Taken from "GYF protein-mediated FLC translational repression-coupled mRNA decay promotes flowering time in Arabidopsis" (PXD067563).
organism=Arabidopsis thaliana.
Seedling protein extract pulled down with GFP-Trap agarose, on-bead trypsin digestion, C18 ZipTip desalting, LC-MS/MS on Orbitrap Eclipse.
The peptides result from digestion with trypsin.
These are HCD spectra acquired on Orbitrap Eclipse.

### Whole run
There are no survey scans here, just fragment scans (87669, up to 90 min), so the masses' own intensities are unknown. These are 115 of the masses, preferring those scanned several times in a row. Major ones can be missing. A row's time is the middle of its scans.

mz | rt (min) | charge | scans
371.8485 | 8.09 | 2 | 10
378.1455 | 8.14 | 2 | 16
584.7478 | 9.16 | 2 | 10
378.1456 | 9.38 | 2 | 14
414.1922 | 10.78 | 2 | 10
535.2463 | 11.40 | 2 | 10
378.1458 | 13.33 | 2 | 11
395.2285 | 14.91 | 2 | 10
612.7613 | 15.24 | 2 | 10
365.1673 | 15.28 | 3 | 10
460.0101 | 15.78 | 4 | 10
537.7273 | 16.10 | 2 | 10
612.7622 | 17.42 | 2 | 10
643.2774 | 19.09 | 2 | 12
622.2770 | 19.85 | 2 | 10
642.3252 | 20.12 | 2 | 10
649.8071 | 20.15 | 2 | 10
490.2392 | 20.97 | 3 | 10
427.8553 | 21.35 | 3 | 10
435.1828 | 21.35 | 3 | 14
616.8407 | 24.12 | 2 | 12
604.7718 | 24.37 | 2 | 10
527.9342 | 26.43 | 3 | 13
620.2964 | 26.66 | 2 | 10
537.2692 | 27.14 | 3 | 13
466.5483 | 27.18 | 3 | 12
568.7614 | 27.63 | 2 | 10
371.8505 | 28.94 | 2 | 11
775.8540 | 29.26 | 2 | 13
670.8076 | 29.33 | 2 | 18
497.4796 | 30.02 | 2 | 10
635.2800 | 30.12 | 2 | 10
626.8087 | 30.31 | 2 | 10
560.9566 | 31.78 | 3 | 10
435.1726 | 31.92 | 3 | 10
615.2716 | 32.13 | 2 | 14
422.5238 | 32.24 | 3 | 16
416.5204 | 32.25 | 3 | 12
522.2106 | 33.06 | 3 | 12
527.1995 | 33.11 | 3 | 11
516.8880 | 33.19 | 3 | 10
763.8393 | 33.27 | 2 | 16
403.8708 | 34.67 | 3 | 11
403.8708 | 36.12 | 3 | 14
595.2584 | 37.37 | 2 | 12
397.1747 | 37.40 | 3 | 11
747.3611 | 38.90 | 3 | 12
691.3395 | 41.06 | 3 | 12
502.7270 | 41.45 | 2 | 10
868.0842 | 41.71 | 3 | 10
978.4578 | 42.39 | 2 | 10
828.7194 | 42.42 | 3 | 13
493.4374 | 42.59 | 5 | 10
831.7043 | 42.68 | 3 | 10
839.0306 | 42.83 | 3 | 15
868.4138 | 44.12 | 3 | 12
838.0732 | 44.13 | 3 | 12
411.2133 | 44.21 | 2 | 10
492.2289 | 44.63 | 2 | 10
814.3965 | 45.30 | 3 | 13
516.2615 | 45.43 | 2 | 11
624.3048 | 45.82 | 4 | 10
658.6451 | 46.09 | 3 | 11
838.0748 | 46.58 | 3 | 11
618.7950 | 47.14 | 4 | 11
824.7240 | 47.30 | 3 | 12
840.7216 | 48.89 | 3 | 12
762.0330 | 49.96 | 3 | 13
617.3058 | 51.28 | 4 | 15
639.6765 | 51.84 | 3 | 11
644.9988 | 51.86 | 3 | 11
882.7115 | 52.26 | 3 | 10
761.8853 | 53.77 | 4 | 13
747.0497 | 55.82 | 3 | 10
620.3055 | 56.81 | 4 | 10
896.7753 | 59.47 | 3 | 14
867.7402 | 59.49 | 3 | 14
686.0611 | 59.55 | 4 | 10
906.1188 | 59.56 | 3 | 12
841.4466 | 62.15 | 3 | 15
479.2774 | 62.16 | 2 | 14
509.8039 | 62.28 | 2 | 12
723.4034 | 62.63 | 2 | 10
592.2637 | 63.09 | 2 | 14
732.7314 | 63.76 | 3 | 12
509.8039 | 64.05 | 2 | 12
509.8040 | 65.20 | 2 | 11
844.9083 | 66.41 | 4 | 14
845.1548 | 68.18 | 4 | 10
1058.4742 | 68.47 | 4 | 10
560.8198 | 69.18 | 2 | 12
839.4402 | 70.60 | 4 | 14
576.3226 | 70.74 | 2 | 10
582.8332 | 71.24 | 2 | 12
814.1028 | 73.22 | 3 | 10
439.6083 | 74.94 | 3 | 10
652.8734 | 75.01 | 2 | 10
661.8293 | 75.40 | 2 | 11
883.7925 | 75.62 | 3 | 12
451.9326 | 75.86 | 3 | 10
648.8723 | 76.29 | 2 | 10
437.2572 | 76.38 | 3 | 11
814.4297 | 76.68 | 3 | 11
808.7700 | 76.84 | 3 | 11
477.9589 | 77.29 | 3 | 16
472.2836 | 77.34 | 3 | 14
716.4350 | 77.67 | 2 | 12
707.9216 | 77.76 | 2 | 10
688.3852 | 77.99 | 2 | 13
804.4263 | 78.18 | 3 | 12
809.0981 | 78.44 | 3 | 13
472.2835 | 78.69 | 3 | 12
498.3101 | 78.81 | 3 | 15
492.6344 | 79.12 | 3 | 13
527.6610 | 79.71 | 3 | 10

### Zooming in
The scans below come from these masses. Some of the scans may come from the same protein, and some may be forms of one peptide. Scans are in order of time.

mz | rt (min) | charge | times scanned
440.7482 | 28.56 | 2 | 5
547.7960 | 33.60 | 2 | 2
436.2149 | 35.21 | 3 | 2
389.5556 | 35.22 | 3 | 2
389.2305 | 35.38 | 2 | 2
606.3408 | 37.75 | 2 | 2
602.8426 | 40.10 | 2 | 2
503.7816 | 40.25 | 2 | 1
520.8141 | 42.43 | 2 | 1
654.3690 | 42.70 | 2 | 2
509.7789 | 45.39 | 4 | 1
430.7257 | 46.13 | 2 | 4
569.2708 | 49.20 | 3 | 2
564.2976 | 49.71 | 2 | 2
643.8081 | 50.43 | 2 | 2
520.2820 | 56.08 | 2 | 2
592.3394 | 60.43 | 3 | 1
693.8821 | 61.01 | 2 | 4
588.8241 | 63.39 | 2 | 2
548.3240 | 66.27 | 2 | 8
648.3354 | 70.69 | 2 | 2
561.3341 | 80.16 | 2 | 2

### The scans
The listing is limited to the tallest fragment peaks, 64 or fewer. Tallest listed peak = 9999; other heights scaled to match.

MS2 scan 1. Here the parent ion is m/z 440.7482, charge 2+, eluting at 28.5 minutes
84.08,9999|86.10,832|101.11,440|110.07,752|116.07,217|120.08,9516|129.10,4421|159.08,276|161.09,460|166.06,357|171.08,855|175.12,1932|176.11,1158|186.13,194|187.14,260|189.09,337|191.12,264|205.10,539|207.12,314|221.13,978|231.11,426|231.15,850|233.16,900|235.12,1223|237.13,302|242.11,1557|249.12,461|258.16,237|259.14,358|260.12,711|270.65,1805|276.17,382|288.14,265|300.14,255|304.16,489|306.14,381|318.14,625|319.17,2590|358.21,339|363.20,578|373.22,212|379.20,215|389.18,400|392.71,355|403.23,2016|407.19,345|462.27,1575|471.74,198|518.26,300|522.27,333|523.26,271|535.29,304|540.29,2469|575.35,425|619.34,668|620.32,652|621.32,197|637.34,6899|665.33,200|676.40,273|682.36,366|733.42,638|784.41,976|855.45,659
Ions assigned: 175.12 (y1 +R), 363.20 (y3 +ST), 462.27 (y4 +V), 575.35 (y5 +I), 676.40 (y6 +T), 733.42 (y7 +G), 205.10 (b2 +FG), 306.14 (b3 +T), 259.14 (y2-NH3), 358.21 (y7-H2O 2+), 288.14 (b3-H2O), 86.10 (Imm-L/I), 120.08 (Imm-F)
Top hit: FGTIVSTR
Chance of being right: 99%
Probable co-eluting peptide: KFTSAFPHVER (3+), giving 276.17 (b2), 304.16 (y2), 403.23 (y3), 535.29 (b5), 540.29 (y4), 637.34 (y5), 682.36 (b6), 784.41 (y6), 855.45 (y7)

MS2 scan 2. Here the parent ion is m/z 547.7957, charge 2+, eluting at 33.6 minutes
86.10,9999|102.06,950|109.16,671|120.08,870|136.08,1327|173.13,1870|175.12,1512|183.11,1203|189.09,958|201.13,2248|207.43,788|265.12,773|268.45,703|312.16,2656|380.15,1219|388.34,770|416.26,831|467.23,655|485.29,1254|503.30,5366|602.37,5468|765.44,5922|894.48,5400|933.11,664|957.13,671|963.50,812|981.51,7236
Ions assigned: 175.12 (y1 +R), 416.26 (y3 +QL), 503.30 (y4 +S), 602.37 (y5 +V), 765.44 (y6 +Y), 894.48 (y7 +E), 981.51 (y8 +S), 201.13 (b2 +IS), 485.29 (y4-H2O), 963.50 (y8-H2O), 183.11 (b2-H2O), 312.16 (b3-H2O), 173.13 (a2), 380.15 (int(SEY)), 86.10 (Imm-L/I), 102.06 (Imm-E), 136.08 (Imm-Y)
Top hit: ISEYVSQLR
Chance of being right: 99%

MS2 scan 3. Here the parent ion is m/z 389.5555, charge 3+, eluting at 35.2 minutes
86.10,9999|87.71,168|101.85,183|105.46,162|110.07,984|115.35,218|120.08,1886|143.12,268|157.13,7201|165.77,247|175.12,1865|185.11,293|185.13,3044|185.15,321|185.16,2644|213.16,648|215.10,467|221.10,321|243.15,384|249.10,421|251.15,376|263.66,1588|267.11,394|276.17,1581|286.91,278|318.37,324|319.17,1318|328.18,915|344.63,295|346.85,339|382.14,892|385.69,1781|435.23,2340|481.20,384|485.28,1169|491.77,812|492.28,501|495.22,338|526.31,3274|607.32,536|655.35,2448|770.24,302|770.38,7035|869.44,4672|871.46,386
Ions assigned: 175.12 (y1 +R), 276.17 (y2 +T), 526.31 (y4 +HL), 263.66 (y4 2+), 655.35 (y5 +E), 328.18 (y5 2+), 770.38 (y6 +D), 385.69 (y6 2+), 869.44 (y7 +V), 435.23 (y7 2+), 491.77 (y8 2+ +I), 185.13 (b2 +LA), 319.17 (y5-H2O 2+), 157.13 (a2), 185.16 (int(IV-CO)), 213.16 (int(IV)), 215.10 (int(VD)), 249.10 (int(EH-H2O)), 251.15 (int(HL)), 267.11 (int(EH)), 382.14 (int(DEH)), 495.22 (int(DEHL)), 86.10 (Imm-L/I), 110.07 (Imm-H)
Top hit: LAIVDEHLTR
Chance of being right: 99%

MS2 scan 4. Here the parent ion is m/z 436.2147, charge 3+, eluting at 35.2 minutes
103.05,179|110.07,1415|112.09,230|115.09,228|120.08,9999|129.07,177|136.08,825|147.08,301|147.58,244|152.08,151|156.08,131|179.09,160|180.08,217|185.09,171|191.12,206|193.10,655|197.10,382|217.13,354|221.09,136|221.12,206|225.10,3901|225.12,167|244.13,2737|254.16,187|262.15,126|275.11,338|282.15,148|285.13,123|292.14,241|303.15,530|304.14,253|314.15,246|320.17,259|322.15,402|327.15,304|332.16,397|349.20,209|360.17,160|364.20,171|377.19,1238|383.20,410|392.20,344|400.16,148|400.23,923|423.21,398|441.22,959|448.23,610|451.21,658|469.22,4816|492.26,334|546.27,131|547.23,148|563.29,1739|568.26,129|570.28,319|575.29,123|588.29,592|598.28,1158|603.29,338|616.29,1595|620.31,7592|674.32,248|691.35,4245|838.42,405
Ions assigned: 147.08 (y1 +Q), 244.13 (y2 +P), 400.23 (y3 +R), 563.29 (y4 +Y), 282.15 (y4 2+), 620.31 (y5 +G), 691.35 (y6 +A), 838.42 (y7 +F), 225.10 (b2 +HS), 322.15 (b3 +P), 469.22 (b4 +F), 616.29 (b5 +F), 129.07 (y1-H2O), 383.20 (y3-NH3), 546.27 (y4-NH3), 603.29 (y5-NH3), 674.32 (y6-NH3), 304.14 (b3-H2O), 451.21 (b4-H2O), 598.28 (b5-H2O), 197.10 (a2), 441.22 (a4), 588.29 (a5), 185.09 (int(SP)), 193.10 (int(GY-CO)), 221.09 (int(GY)), 254.16 (int(RP)), 314.15 (int(SPF-H2O)), 320.17 (int(YR)), 332.16 (int(SPF)), 377.19 (int(GYR)), 392.20 (int(PFF)), 448.23 (int(AGYR)), 110.07 (Imm-H), 112.09 (Imm-R-NH3), 120.08 (Imm-F), 136.08 (Imm-Y)
Top hit: HSPFFAGYRPQ
Chance of being right: 99%

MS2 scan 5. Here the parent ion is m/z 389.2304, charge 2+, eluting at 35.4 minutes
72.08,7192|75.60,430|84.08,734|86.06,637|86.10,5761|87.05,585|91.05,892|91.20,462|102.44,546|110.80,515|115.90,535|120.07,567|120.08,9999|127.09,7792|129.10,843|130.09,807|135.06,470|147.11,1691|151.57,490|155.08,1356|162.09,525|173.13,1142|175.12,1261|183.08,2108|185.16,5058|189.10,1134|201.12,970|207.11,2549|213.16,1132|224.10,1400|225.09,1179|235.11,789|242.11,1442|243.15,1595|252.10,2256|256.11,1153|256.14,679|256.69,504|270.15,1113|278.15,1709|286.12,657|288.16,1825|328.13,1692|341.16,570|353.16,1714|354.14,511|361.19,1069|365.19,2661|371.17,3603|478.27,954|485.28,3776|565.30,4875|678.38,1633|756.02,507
Ions assigned: 147.11 (y1 +K), 278.15 (y2 +M), 365.19 (y3 +S), 478.27 (y4 +L), 565.30 (y5 +S), 678.38 (y6 +L), 213.16 (b2 +VL), 129.10 (y1-H2O), 130.09 (y1-NH3), 185.16 (a2), 270.15 (int(SLS-H2O)), 288.16 (int(SLS)), 72.08 (Imm-V), 84.08 (Imm-K-NH3), 86.10 (Imm-L/I)
Top hit: VLSLSMK
Chance of being right: 99%

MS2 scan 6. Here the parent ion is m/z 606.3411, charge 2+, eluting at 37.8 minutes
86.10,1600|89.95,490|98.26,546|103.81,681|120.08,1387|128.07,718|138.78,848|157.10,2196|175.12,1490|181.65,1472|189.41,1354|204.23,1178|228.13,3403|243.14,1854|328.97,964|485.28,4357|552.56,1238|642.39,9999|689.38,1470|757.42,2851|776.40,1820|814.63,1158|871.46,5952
Ions assigned: 175.12 (y1 +R), 642.39 (y6), 757.42 (y7 +D), 871.46 (y8 +N), 157.10 (b2 +VG), 228.13 (b3 +A), 86.10 (Imm-L/I)
Top hit: VGALNDPTAVVR
Chance of being right: 99%

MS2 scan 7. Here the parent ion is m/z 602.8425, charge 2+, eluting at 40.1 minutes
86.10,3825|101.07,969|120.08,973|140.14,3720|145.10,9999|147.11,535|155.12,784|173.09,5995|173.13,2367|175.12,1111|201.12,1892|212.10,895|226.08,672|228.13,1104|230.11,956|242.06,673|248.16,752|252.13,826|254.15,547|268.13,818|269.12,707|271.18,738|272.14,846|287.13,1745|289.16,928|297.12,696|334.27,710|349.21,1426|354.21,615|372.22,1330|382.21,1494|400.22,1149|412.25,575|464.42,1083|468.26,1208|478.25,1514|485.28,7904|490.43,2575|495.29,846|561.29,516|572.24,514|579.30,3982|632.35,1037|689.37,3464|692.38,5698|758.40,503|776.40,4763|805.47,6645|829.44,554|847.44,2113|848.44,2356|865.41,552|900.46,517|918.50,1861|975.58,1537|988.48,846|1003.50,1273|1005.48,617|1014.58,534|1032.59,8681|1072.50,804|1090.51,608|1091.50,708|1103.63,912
Ions assigned: 147.11 (y1 +K), 248.16 (y2 +T), 349.21 (y3 +T), 478.25 (y4 +E), 579.30 (y5 +T), 692.38 (y6 +L), 805.47 (y7 +L), 975.58 (y9 +GL), 1032.59 (y10 +G), 1103.63 (y11 +A), 173.09 (b2 +TA), 230.11 (b3 +G), 287.13 (b4 +G), 400.22 (b5 +L), 561.29 (y5-H2O), 1014.58 (y10-H2O), 212.10 (b3-H2O), 269.12 (b4-H2O), 382.21 (b5-H2O), 495.29 (b6-H2O), 145.10 (a2), 372.22 (a5), 228.13 (int(GGL)), 86.10 (Imm-L/I)
Top hit: TAGGLLLTETTK
Chance of being right: 99%

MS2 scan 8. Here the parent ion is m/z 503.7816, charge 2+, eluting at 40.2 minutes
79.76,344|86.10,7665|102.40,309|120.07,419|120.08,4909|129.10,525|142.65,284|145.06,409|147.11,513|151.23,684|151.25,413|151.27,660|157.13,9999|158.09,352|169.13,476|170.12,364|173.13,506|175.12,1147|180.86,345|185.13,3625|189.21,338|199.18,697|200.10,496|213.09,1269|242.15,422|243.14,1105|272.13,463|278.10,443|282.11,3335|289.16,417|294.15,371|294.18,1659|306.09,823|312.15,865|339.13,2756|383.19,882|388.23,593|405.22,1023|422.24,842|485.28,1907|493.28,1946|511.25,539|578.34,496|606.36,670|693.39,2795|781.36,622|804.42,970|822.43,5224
Ions assigned: 147.11 (y1 +K), 294.18 (y2 +F), 422.24 (y3 +Q), 493.28 (y4 +A), 606.36 (y5 +I), 693.39 (y6 +S), 822.43 (y7 +E), 185.13 (b2 +AI), 129.10 (y1-H2O), 405.22 (y3-NH3), 804.42 (y7-H2O), 383.19 (b4-H2O), 157.13 (a2), 200.10 (int(AQ)), 86.10 (Imm-L/I), 120.08 (Imm-F)
Top hit: AIESIAQFK
Chance of being right: 99%

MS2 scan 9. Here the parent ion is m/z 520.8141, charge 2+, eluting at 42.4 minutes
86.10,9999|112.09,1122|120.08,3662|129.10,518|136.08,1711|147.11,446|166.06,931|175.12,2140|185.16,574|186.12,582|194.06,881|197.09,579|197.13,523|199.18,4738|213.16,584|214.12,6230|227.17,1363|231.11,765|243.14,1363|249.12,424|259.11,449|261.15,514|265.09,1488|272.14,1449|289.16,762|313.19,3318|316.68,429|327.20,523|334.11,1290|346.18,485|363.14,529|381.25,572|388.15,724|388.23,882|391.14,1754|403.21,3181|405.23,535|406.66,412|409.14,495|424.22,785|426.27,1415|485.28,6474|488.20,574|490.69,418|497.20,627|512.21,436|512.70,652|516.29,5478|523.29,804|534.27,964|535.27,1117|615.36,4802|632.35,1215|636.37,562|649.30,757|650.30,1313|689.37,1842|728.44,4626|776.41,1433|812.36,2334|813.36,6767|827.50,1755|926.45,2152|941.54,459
Ions assigned: 175.12 (y1 +R), 289.16 (y3 +GG), 346.18 (y4 +G), 403.21 (y5 +G), 516.29 (y6 +I), 615.36 (y7 +V), 728.44 (y8 +L), 827.50 (y9 +V), 941.54 (y10 +N), 214.12 (b2 +VN), 313.19 (b3 +V), 426.27 (b4 +L), 272.14 (y3-NH3), 197.09 (b2-NH3), 186.12 (a2), 185.16 (int(VL-CO)), 213.16 (int(VL)), 327.20 (int(NVL)), 86.10 (Imm-L/I), 112.09 (Imm-R-NH3)
Top hit: VNVLVIGGGGR
Chance of being right: 99%

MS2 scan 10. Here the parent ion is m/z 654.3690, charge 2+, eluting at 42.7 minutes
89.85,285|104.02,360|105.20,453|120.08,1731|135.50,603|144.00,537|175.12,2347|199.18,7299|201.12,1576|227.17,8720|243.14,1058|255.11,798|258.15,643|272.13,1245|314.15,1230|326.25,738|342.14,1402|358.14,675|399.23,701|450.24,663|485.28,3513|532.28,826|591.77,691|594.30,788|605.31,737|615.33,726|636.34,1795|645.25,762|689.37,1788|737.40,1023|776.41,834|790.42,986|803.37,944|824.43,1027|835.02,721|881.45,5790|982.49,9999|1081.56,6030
Ions assigned: 175.12 (y1 +R), 636.34 (y6), 737.40 (y7 +T), 824.43 (y8 +S), 881.45 (y9 +G), 982.49 (y10 +T), 1081.56 (y11 +V), 227.17 (b2 +IL), 326.25 (b3 +V), 399.23 (y4-NH3), 532.28 (y11-H2O 2+), 199.18 (a2), 201.12 (int(VT)), 258.15 (int(VTG))
Top hit: ILVTGSTGYLGAR
Chance of being right: 99%

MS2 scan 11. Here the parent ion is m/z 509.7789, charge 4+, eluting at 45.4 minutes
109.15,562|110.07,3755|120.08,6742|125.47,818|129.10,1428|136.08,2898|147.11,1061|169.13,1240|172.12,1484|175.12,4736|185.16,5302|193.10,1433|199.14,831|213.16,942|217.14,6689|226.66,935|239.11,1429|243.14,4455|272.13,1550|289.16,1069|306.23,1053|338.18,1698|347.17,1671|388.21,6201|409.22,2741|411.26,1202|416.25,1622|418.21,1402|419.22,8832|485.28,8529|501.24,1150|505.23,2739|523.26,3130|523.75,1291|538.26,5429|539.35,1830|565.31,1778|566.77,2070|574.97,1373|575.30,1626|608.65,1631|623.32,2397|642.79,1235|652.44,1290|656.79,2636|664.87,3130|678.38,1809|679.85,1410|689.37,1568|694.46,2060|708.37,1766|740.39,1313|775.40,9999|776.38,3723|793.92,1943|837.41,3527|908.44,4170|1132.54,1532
Ions assigned: 175.12 (y1 +R), 338.18 (y2 +Y), 409.22 (y3 +A), 538.26 (y4 +E), 708.37 (y6 +AV), 837.41 (y7 +E), 908.44 (y8 +A), 523.26 (y9 2+ +H), 1132.54 (y10 +S), 566.77 (y10 2+), 623.32 (y11 2+ +I), 679.85 (y12 2+ +L), 574.97 (y15 3+ +HNL), 608.65 (y16 3+ +T), 213.16 (b2 +LV), 565.31 (b5 +THN), 664.87 (b12 2+), 185.16 (a2), 110.07 (Imm-H), 136.08 (Imm-Y), 575.30 (y15 3+ isotope)
Top hit: LVTHNLLISHAEAVEAYR
Chance of being right: 99%

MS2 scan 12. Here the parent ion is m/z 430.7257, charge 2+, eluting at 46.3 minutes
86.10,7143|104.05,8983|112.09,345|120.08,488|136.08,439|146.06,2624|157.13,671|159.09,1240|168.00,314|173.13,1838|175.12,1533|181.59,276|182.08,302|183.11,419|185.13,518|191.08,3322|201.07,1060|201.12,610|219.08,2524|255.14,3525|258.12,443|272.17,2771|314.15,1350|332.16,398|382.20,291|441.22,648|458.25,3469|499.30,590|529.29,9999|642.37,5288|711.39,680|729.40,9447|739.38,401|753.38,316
Ions assigned: 175.12 (y1 +R), 272.17 (y2 +P), 458.25 (y3 +W), 529.29 (y4 +A), 642.37 (y5 +I), 729.40 (y6 +S), 219.08 (b2 +MS), 332.16 (b3 +I), 255.14 (y2-NH3), 441.22 (y3-NH3), 711.39 (y6-H2O), 201.07 (b2-H2O), 314.15 (b3-H2O), 191.08 (a2), 157.13 (int(IA-CO)), 173.13 (int(SI-CO)), 183.11 (int(SI-H2O)), 185.13 (int(IA)), 201.12 (int(SI)), 258.12 (int(AW)), 86.10 (Imm-L/I), 104.05 (Imm-M), 112.09 (Imm-R-NH3), 159.09 (Imm-W)
Top hit: MSIAWPR
Chance of being right: 99%

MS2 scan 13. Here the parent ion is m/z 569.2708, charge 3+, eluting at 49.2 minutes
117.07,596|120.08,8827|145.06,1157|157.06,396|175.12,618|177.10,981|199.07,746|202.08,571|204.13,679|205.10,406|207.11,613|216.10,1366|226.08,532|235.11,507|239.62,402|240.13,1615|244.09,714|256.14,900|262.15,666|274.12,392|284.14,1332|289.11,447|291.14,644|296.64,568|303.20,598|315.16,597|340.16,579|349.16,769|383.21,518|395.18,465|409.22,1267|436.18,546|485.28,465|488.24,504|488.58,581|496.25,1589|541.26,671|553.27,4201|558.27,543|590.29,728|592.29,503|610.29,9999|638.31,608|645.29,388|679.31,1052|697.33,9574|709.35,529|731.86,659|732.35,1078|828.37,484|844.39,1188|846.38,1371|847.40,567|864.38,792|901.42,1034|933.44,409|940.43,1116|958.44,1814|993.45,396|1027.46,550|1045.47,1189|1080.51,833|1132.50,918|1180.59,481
Ions assigned: 204.13 (y2 +GK), 303.20 (y3 +V), 291.14 (y5 2+ +YD), 638.31 (y6 +G), 709.35 (y7 +A), 933.44 (y9 +SH), 1080.51 (y10 +F), 590.29 (y11 2+ +V), 731.86 (y13 2+ +PW), 488.24 (y13 3+), 244.09 (b2 +NE), 226.08 (b2-H2O), 216.10 (a2), 383.21 (int(PWV)), 120.08 (Imm-F), 488.58 (y13 3+ isotope), 732.35 (y13 2+ isotope)
Top hit: NEPWVFSHAGYDVGK
Chance of being right: 95%

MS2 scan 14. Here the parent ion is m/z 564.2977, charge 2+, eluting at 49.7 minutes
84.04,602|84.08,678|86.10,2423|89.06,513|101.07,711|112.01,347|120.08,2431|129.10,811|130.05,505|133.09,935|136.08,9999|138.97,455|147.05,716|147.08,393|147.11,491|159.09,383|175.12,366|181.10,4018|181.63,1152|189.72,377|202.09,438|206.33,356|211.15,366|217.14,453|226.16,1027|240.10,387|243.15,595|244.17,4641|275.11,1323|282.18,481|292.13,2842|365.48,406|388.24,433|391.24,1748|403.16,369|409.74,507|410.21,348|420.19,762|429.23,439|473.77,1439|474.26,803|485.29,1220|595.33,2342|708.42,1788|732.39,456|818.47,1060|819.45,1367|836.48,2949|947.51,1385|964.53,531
Ions assigned: 147.11 (y1 +K), 244.17 (y2 +P), 391.24 (y3 +F), 595.33 (y5 +GF), 708.42 (y6 +I), 836.48 (y7 +Q), 964.53 (y8 +Q), 292.13 (b2 +YQ), 420.19 (b3 +Q), 129.10 (y1-H2O), 226.16 (y2-H2O), 819.45 (y7-NH3), 947.51 (y8-NH3), 474.26 (y8-NH3 2+), 275.11 (b2-NH3), 403.16 (b3-NH3), 84.04 (Imm-Q-NH3), 84.08 (Imm-K-NH3), 86.10 (Imm-L/I), 101.07 (Imm-Q), 120.08 (Imm-F), 136.08 (Imm-Y)
Top hit: YQQIGFFPK
Chance of being right: 99%

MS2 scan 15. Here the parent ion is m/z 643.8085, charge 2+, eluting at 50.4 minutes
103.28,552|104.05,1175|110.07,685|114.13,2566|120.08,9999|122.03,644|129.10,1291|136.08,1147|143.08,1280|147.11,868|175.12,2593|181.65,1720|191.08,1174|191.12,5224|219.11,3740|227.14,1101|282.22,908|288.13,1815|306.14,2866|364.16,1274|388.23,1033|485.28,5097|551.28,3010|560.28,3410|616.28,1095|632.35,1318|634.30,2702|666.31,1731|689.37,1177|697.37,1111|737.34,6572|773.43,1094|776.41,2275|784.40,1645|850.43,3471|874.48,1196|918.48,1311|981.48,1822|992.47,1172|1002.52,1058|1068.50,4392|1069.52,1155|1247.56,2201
Ions assigned: 147.11 (y1 +K), 551.28 (y5), 666.31 (y6 +D), 737.34 (y7 +A), 850.43 (y8 +I), 981.48 (y9 +M), 1068.50 (y10 +S), 219.11 (b2 +FA), 306.14 (b3 +S), 129.10 (y1-H2O), 288.13 (b3-H2O), 191.12 (a2), 104.05 (Imm-M), 120.08 (Imm-F)
Top hit: FASMIADAGFEK
Chance of being right: 99%

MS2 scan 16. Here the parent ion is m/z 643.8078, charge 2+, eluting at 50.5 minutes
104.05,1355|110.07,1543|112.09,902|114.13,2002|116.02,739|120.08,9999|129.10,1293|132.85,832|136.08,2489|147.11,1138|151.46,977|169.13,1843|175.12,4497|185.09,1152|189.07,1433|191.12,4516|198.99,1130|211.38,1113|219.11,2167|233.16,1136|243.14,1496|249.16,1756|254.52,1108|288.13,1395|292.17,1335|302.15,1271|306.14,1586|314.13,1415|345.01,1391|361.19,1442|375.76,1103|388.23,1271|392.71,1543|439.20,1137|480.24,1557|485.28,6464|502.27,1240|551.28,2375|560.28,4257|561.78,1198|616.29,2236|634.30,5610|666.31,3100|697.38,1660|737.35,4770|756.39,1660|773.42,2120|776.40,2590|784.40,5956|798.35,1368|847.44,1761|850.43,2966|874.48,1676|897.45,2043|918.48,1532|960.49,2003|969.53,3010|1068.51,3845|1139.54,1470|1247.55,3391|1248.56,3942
Same precursor as scan 15 and at about the same time. Recurring here: that scan's b2, b3, y1, y5, y6, y7, y8 and y10.
Ions assigned: 147.11 (y1 +K), 480.24 (y4 +GFE), 551.28 (y5 +A), 666.31 (y6 +D), 737.35 (y7 +A), 850.43 (y8 +I), 1068.51 (y10 +SM), 1139.54 (y11 +A), 219.11 (b2 +FA), 306.14 (b3 +S), 129.10 (y1-H2O), 288.13 (b3-H2O), 191.12 (a2), 104.05 (Imm-M), 120.08 (Imm-F)
Top hit: FASMIADAGFEK
Chance of being right: 99%

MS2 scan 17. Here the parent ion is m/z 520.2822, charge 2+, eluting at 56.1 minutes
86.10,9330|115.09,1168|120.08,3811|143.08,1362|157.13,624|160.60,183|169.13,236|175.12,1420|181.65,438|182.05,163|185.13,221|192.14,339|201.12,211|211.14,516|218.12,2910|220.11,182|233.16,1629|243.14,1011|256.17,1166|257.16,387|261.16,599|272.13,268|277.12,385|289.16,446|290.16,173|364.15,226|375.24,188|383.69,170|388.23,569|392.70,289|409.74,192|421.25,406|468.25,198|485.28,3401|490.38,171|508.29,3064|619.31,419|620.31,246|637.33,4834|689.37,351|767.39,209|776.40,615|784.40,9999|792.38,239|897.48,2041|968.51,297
Ions assigned: 175.12 (y1 +R), 421.25 (y3 +FV), 508.29 (y4 +S), 637.33 (y5 +E), 784.40 (y6 +F), 392.70 (y6 2+), 897.48 (y7 +I), 968.51 (y8 +A), 143.08 (b2 +AA), 256.17 (b3 +I), 619.31 (b6 +FES), 257.16 (y2-NH3), 620.31 (y5-NH3), 383.69 (y6-H2O 2+), 115.09 (a2), 157.13 (int(AI-CO)), 185.13 (int(AI)), 233.16 (int(IF-CO)), 261.16 (int(IF)), 277.12 (int(FE)), 364.15 (int(FES)), 86.10 (Imm-L/I), 120.08 (Imm-F)
Top hit: AAIFESFVR
Chance of being right: 99%

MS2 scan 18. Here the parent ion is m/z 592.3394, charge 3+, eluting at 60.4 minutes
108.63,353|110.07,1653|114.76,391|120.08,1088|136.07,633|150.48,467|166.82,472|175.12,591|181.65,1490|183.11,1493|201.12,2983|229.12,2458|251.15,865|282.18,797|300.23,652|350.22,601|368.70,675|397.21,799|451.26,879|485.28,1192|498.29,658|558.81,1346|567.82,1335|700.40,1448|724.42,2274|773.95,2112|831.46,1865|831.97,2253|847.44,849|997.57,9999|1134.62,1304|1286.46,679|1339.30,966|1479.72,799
Ions assigned: 175.12 (y1 +R), 700.40 (y6), 997.57 (y9 +PLS), 1134.62 (y10 +H), 724.42 (y13 2+ +TVL), 773.95 (y14 2+ +V), 831.46 (y15 2+ +D), 229.12 (b2 +LD), 558.81 (y10-H2O 2+), 201.12 (a2), 251.15 (int(LH)), 350.22 (int(VLH)), 451.26 (int(TVLH)), 110.07 (Imm-H)
Top hit: LDVTVLHPLSPEVISR
Chance of being right: 90%

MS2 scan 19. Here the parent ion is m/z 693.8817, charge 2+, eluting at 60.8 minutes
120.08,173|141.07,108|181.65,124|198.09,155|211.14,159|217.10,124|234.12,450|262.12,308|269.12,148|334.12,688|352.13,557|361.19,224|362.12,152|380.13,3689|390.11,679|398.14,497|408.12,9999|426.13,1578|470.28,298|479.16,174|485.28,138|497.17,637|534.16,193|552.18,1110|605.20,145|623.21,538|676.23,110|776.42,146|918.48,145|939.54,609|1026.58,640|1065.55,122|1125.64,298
Ions assigned: 939.54 (y8), 470.28 (y8 2+), 1026.58 (y9 +S), 1125.64 (y10 +V), 262.12 (b2 +NF), 361.19 (b3 +V), 234.12 (a2), 120.08 (Imm-F)
Top hit: NFVSPPNMIVIR
Chance of being right: 90%

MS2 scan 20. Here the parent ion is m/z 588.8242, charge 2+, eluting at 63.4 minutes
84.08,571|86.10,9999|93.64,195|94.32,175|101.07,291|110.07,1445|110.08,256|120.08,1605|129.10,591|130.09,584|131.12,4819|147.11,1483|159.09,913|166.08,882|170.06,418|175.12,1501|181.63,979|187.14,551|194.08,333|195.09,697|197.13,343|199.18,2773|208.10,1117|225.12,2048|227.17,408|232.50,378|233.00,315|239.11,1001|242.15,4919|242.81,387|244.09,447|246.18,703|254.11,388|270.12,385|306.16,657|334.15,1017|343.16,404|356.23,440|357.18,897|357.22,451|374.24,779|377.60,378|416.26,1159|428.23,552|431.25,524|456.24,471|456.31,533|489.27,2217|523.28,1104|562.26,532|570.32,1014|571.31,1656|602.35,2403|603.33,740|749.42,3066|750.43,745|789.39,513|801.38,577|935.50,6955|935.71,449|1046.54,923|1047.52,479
Ions assigned: 147.11 (y1 +K), 246.18 (y2 +V), 374.24 (y3 +Q), 489.27 (y4 +D), 602.35 (y5 +L), 749.42 (y6 +F), 935.50 (y7 +W), 242.15 (b2 +LQ), 428.23 (b3 +W), 129.10 (y1-H2O), 130.09 (y1-NH3), 356.23 (y3-H2O), 357.22 (y3-NH3), 1046.54 (y8-NH3), 523.28 (y8-H2O 2+), 225.12 (b2-NH3), 244.09 (int(DQ)), 306.16 (int(WF-CO)), 334.15 (int(WF)), 343.16 (int(DQV)), 357.18 (int(LDQ)), 562.26 (int(WFLD)), 84.08 (Imm-K-NH3), 86.10 (Imm-L/I), 101.07 (Imm-Q), 120.08 (Imm-F), 159.09 (Imm-W)
Top hit: LQWFLDQVK
Chance of being right: 99%

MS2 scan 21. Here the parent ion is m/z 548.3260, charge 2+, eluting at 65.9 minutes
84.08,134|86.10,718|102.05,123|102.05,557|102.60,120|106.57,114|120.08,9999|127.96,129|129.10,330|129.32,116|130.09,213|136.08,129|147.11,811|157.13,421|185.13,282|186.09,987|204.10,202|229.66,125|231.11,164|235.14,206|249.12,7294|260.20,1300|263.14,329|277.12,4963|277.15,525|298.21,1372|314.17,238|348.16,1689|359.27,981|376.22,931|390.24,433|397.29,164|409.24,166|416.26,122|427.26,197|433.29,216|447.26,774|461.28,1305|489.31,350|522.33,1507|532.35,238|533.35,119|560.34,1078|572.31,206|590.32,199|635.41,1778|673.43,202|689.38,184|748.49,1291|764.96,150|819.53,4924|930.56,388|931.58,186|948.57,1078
Ions assigned: 147.11 (y1 +K), 260.20 (y2 +L), 359.27 (y3 +V), 522.33 (y4 +Y), 635.41 (y5 +I), 748.49 (y6 +I), 819.53 (y7 +A), 948.57 (y8 +E), 277.12 (b2 +FE), 348.16 (b3 +A), 129.10 (y1-H2O), 130.09 (y1-NH3), 930.56 (y8-H2O), 249.12 (a2), 157.13 (int(AI-CO)), 185.13 (int(AI)), 235.14 (int(YV-CO)), 263.14 (int(YV)), 277.15 (int(IY)), 298.21 (int(AII)), 314.17 (int(EAI)), 376.22 (int(IYV)), 390.24 (int(IIY)), 427.26 (int(EAII)), 461.28 (int(AIIY)), 489.31 (int(IIYV)), 84.08 (Imm-K-NH3), 86.10 (Imm-L/I), 102.05 (Imm-E), 120.08 (Imm-F), 136.08 (Imm-Y)
Top hit: FEAIIYVLK
Chance of being right: 99%

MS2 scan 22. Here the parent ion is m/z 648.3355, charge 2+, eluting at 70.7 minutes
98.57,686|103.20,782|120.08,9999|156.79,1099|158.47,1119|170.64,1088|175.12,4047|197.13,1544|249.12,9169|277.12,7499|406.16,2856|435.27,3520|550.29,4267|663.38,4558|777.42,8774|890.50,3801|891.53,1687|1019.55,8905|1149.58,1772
Ions assigned: 175.12 (y1 +R), 435.27 (y3 +LF), 550.29 (y4 +D), 663.38 (y5 +I), 777.42 (y6 +N), 890.50 (y7 +L), 1019.55 (y8 +E), 277.12 (b2 +FE), 406.16 (b3 +E), 249.12 (a2), 120.08 (Imm-F)
Top hit: FEELNIDLFR
Chance of being right: 99%

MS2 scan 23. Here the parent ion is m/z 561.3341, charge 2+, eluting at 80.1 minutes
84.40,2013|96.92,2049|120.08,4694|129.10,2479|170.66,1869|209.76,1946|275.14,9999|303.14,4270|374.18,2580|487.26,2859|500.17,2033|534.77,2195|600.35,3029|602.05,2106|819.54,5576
Relative to scan 21, this peptide measures about 26.02 Da heavier. The peaks in common include scan 21's y7. Shifted by that mass: that scan's b2 to 303.14, b3 to 374.18.
Ions assigned: 819.54 (y7), 303.14 (b2 +[Delta:H(2)C(2)]-FE), 374.18 (b3 +A), 487.26 (b4 +I), 600.35 (b5 +I), 129.10 (y1-H2O), 275.14 (a2), 120.08 (Imm-F)
Top hit: [Delta:H(2)C(2)]-FEAIIYVLK
Chance of being right: 85%
Competing matches: something else (prob. 15%)

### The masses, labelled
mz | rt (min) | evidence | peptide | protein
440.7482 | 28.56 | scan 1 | FGTIVSTR | Pyruvate dehydrogenase E1 component subunit alpha (A0A7G2DRX4)
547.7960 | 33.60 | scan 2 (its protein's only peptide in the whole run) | ISEYVSQLR | FER3 (rests on one peptide)
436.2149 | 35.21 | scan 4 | HSPFFAGYRPQ | TUFA
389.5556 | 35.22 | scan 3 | LAIVDEHLTR | MMT1
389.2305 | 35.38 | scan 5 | VLSLSMK | GrpE protein homolog (A0A5S9WM58)
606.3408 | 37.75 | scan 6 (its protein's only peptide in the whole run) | VGALNDPTAVVR | Fe2OG dioxygenase domain-containing protein (A0A654FQ56) (rests on one peptide)
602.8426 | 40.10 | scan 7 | TAGGLLLTETTK | CPN20
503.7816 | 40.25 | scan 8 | AIESIAQFK | MMT1
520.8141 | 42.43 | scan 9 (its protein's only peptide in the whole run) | VNVLVIGGGGR | PUR2 (rests on one peptide)
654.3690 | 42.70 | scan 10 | ILVTGSTGYLGAR | RNA helicase (A0A178US90)
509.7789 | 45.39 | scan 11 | LVTHNLLISHAEAVEAYR | BGLU23
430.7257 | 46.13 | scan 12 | MSIAWPR | BGLU23
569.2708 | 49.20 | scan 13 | NEPWVFSHAGYDVGK | BGLU23
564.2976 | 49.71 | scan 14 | YQQIGFFPK | BFA1
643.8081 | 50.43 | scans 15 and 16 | FASMIADAGFEK | COQ5
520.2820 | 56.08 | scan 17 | AAIFESFVR | MMT1
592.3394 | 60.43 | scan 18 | LDVTVLHPLSPEVISR | protein-synthesizing GTPase (A0A384KBB6)
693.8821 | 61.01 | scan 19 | NFVSPPNMIVIR | protein-synthesizing GTPase (A0A384KBB6)
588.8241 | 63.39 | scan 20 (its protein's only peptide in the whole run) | LQWFLDQVK | LYSA1 (rests on one peptide)
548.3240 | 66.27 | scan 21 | FEAIIYVLK | TUFA
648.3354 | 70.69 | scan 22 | FEELNIDLFR | HSP70-3
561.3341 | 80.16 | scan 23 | [Delta:H(2)C(2)]-FEAIIYVLK | TUFA

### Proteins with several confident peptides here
- Scans 3, 8 and 17: 3 peptides of Methionine S-methyltransferase (MMT1, Q9LTB2). These scans cover residues 469-478, 712-720 and 1058-1066 of its 1071 residues.
- Scans 4, 21 and 23: 2 peptides of Elongation factor Tu, chloroplastic (TUFA, P17745). These scans cover residues 382-390 and 397-407 of its 476 residues.
- Scans 11, 12 and 13: 3 peptides of Beta-glucosidase 23 (BGLU23, Q9SR37). These scans cover residues 112-118, 202-216 and 241-258 of its 524 residues.
- Scans 18 and 19: 2 peptides of protein-synthesizing GTPase (At1g04170, A0A384KBB6). These scans cover residues 15-30 and 242-253 of its 465 residues.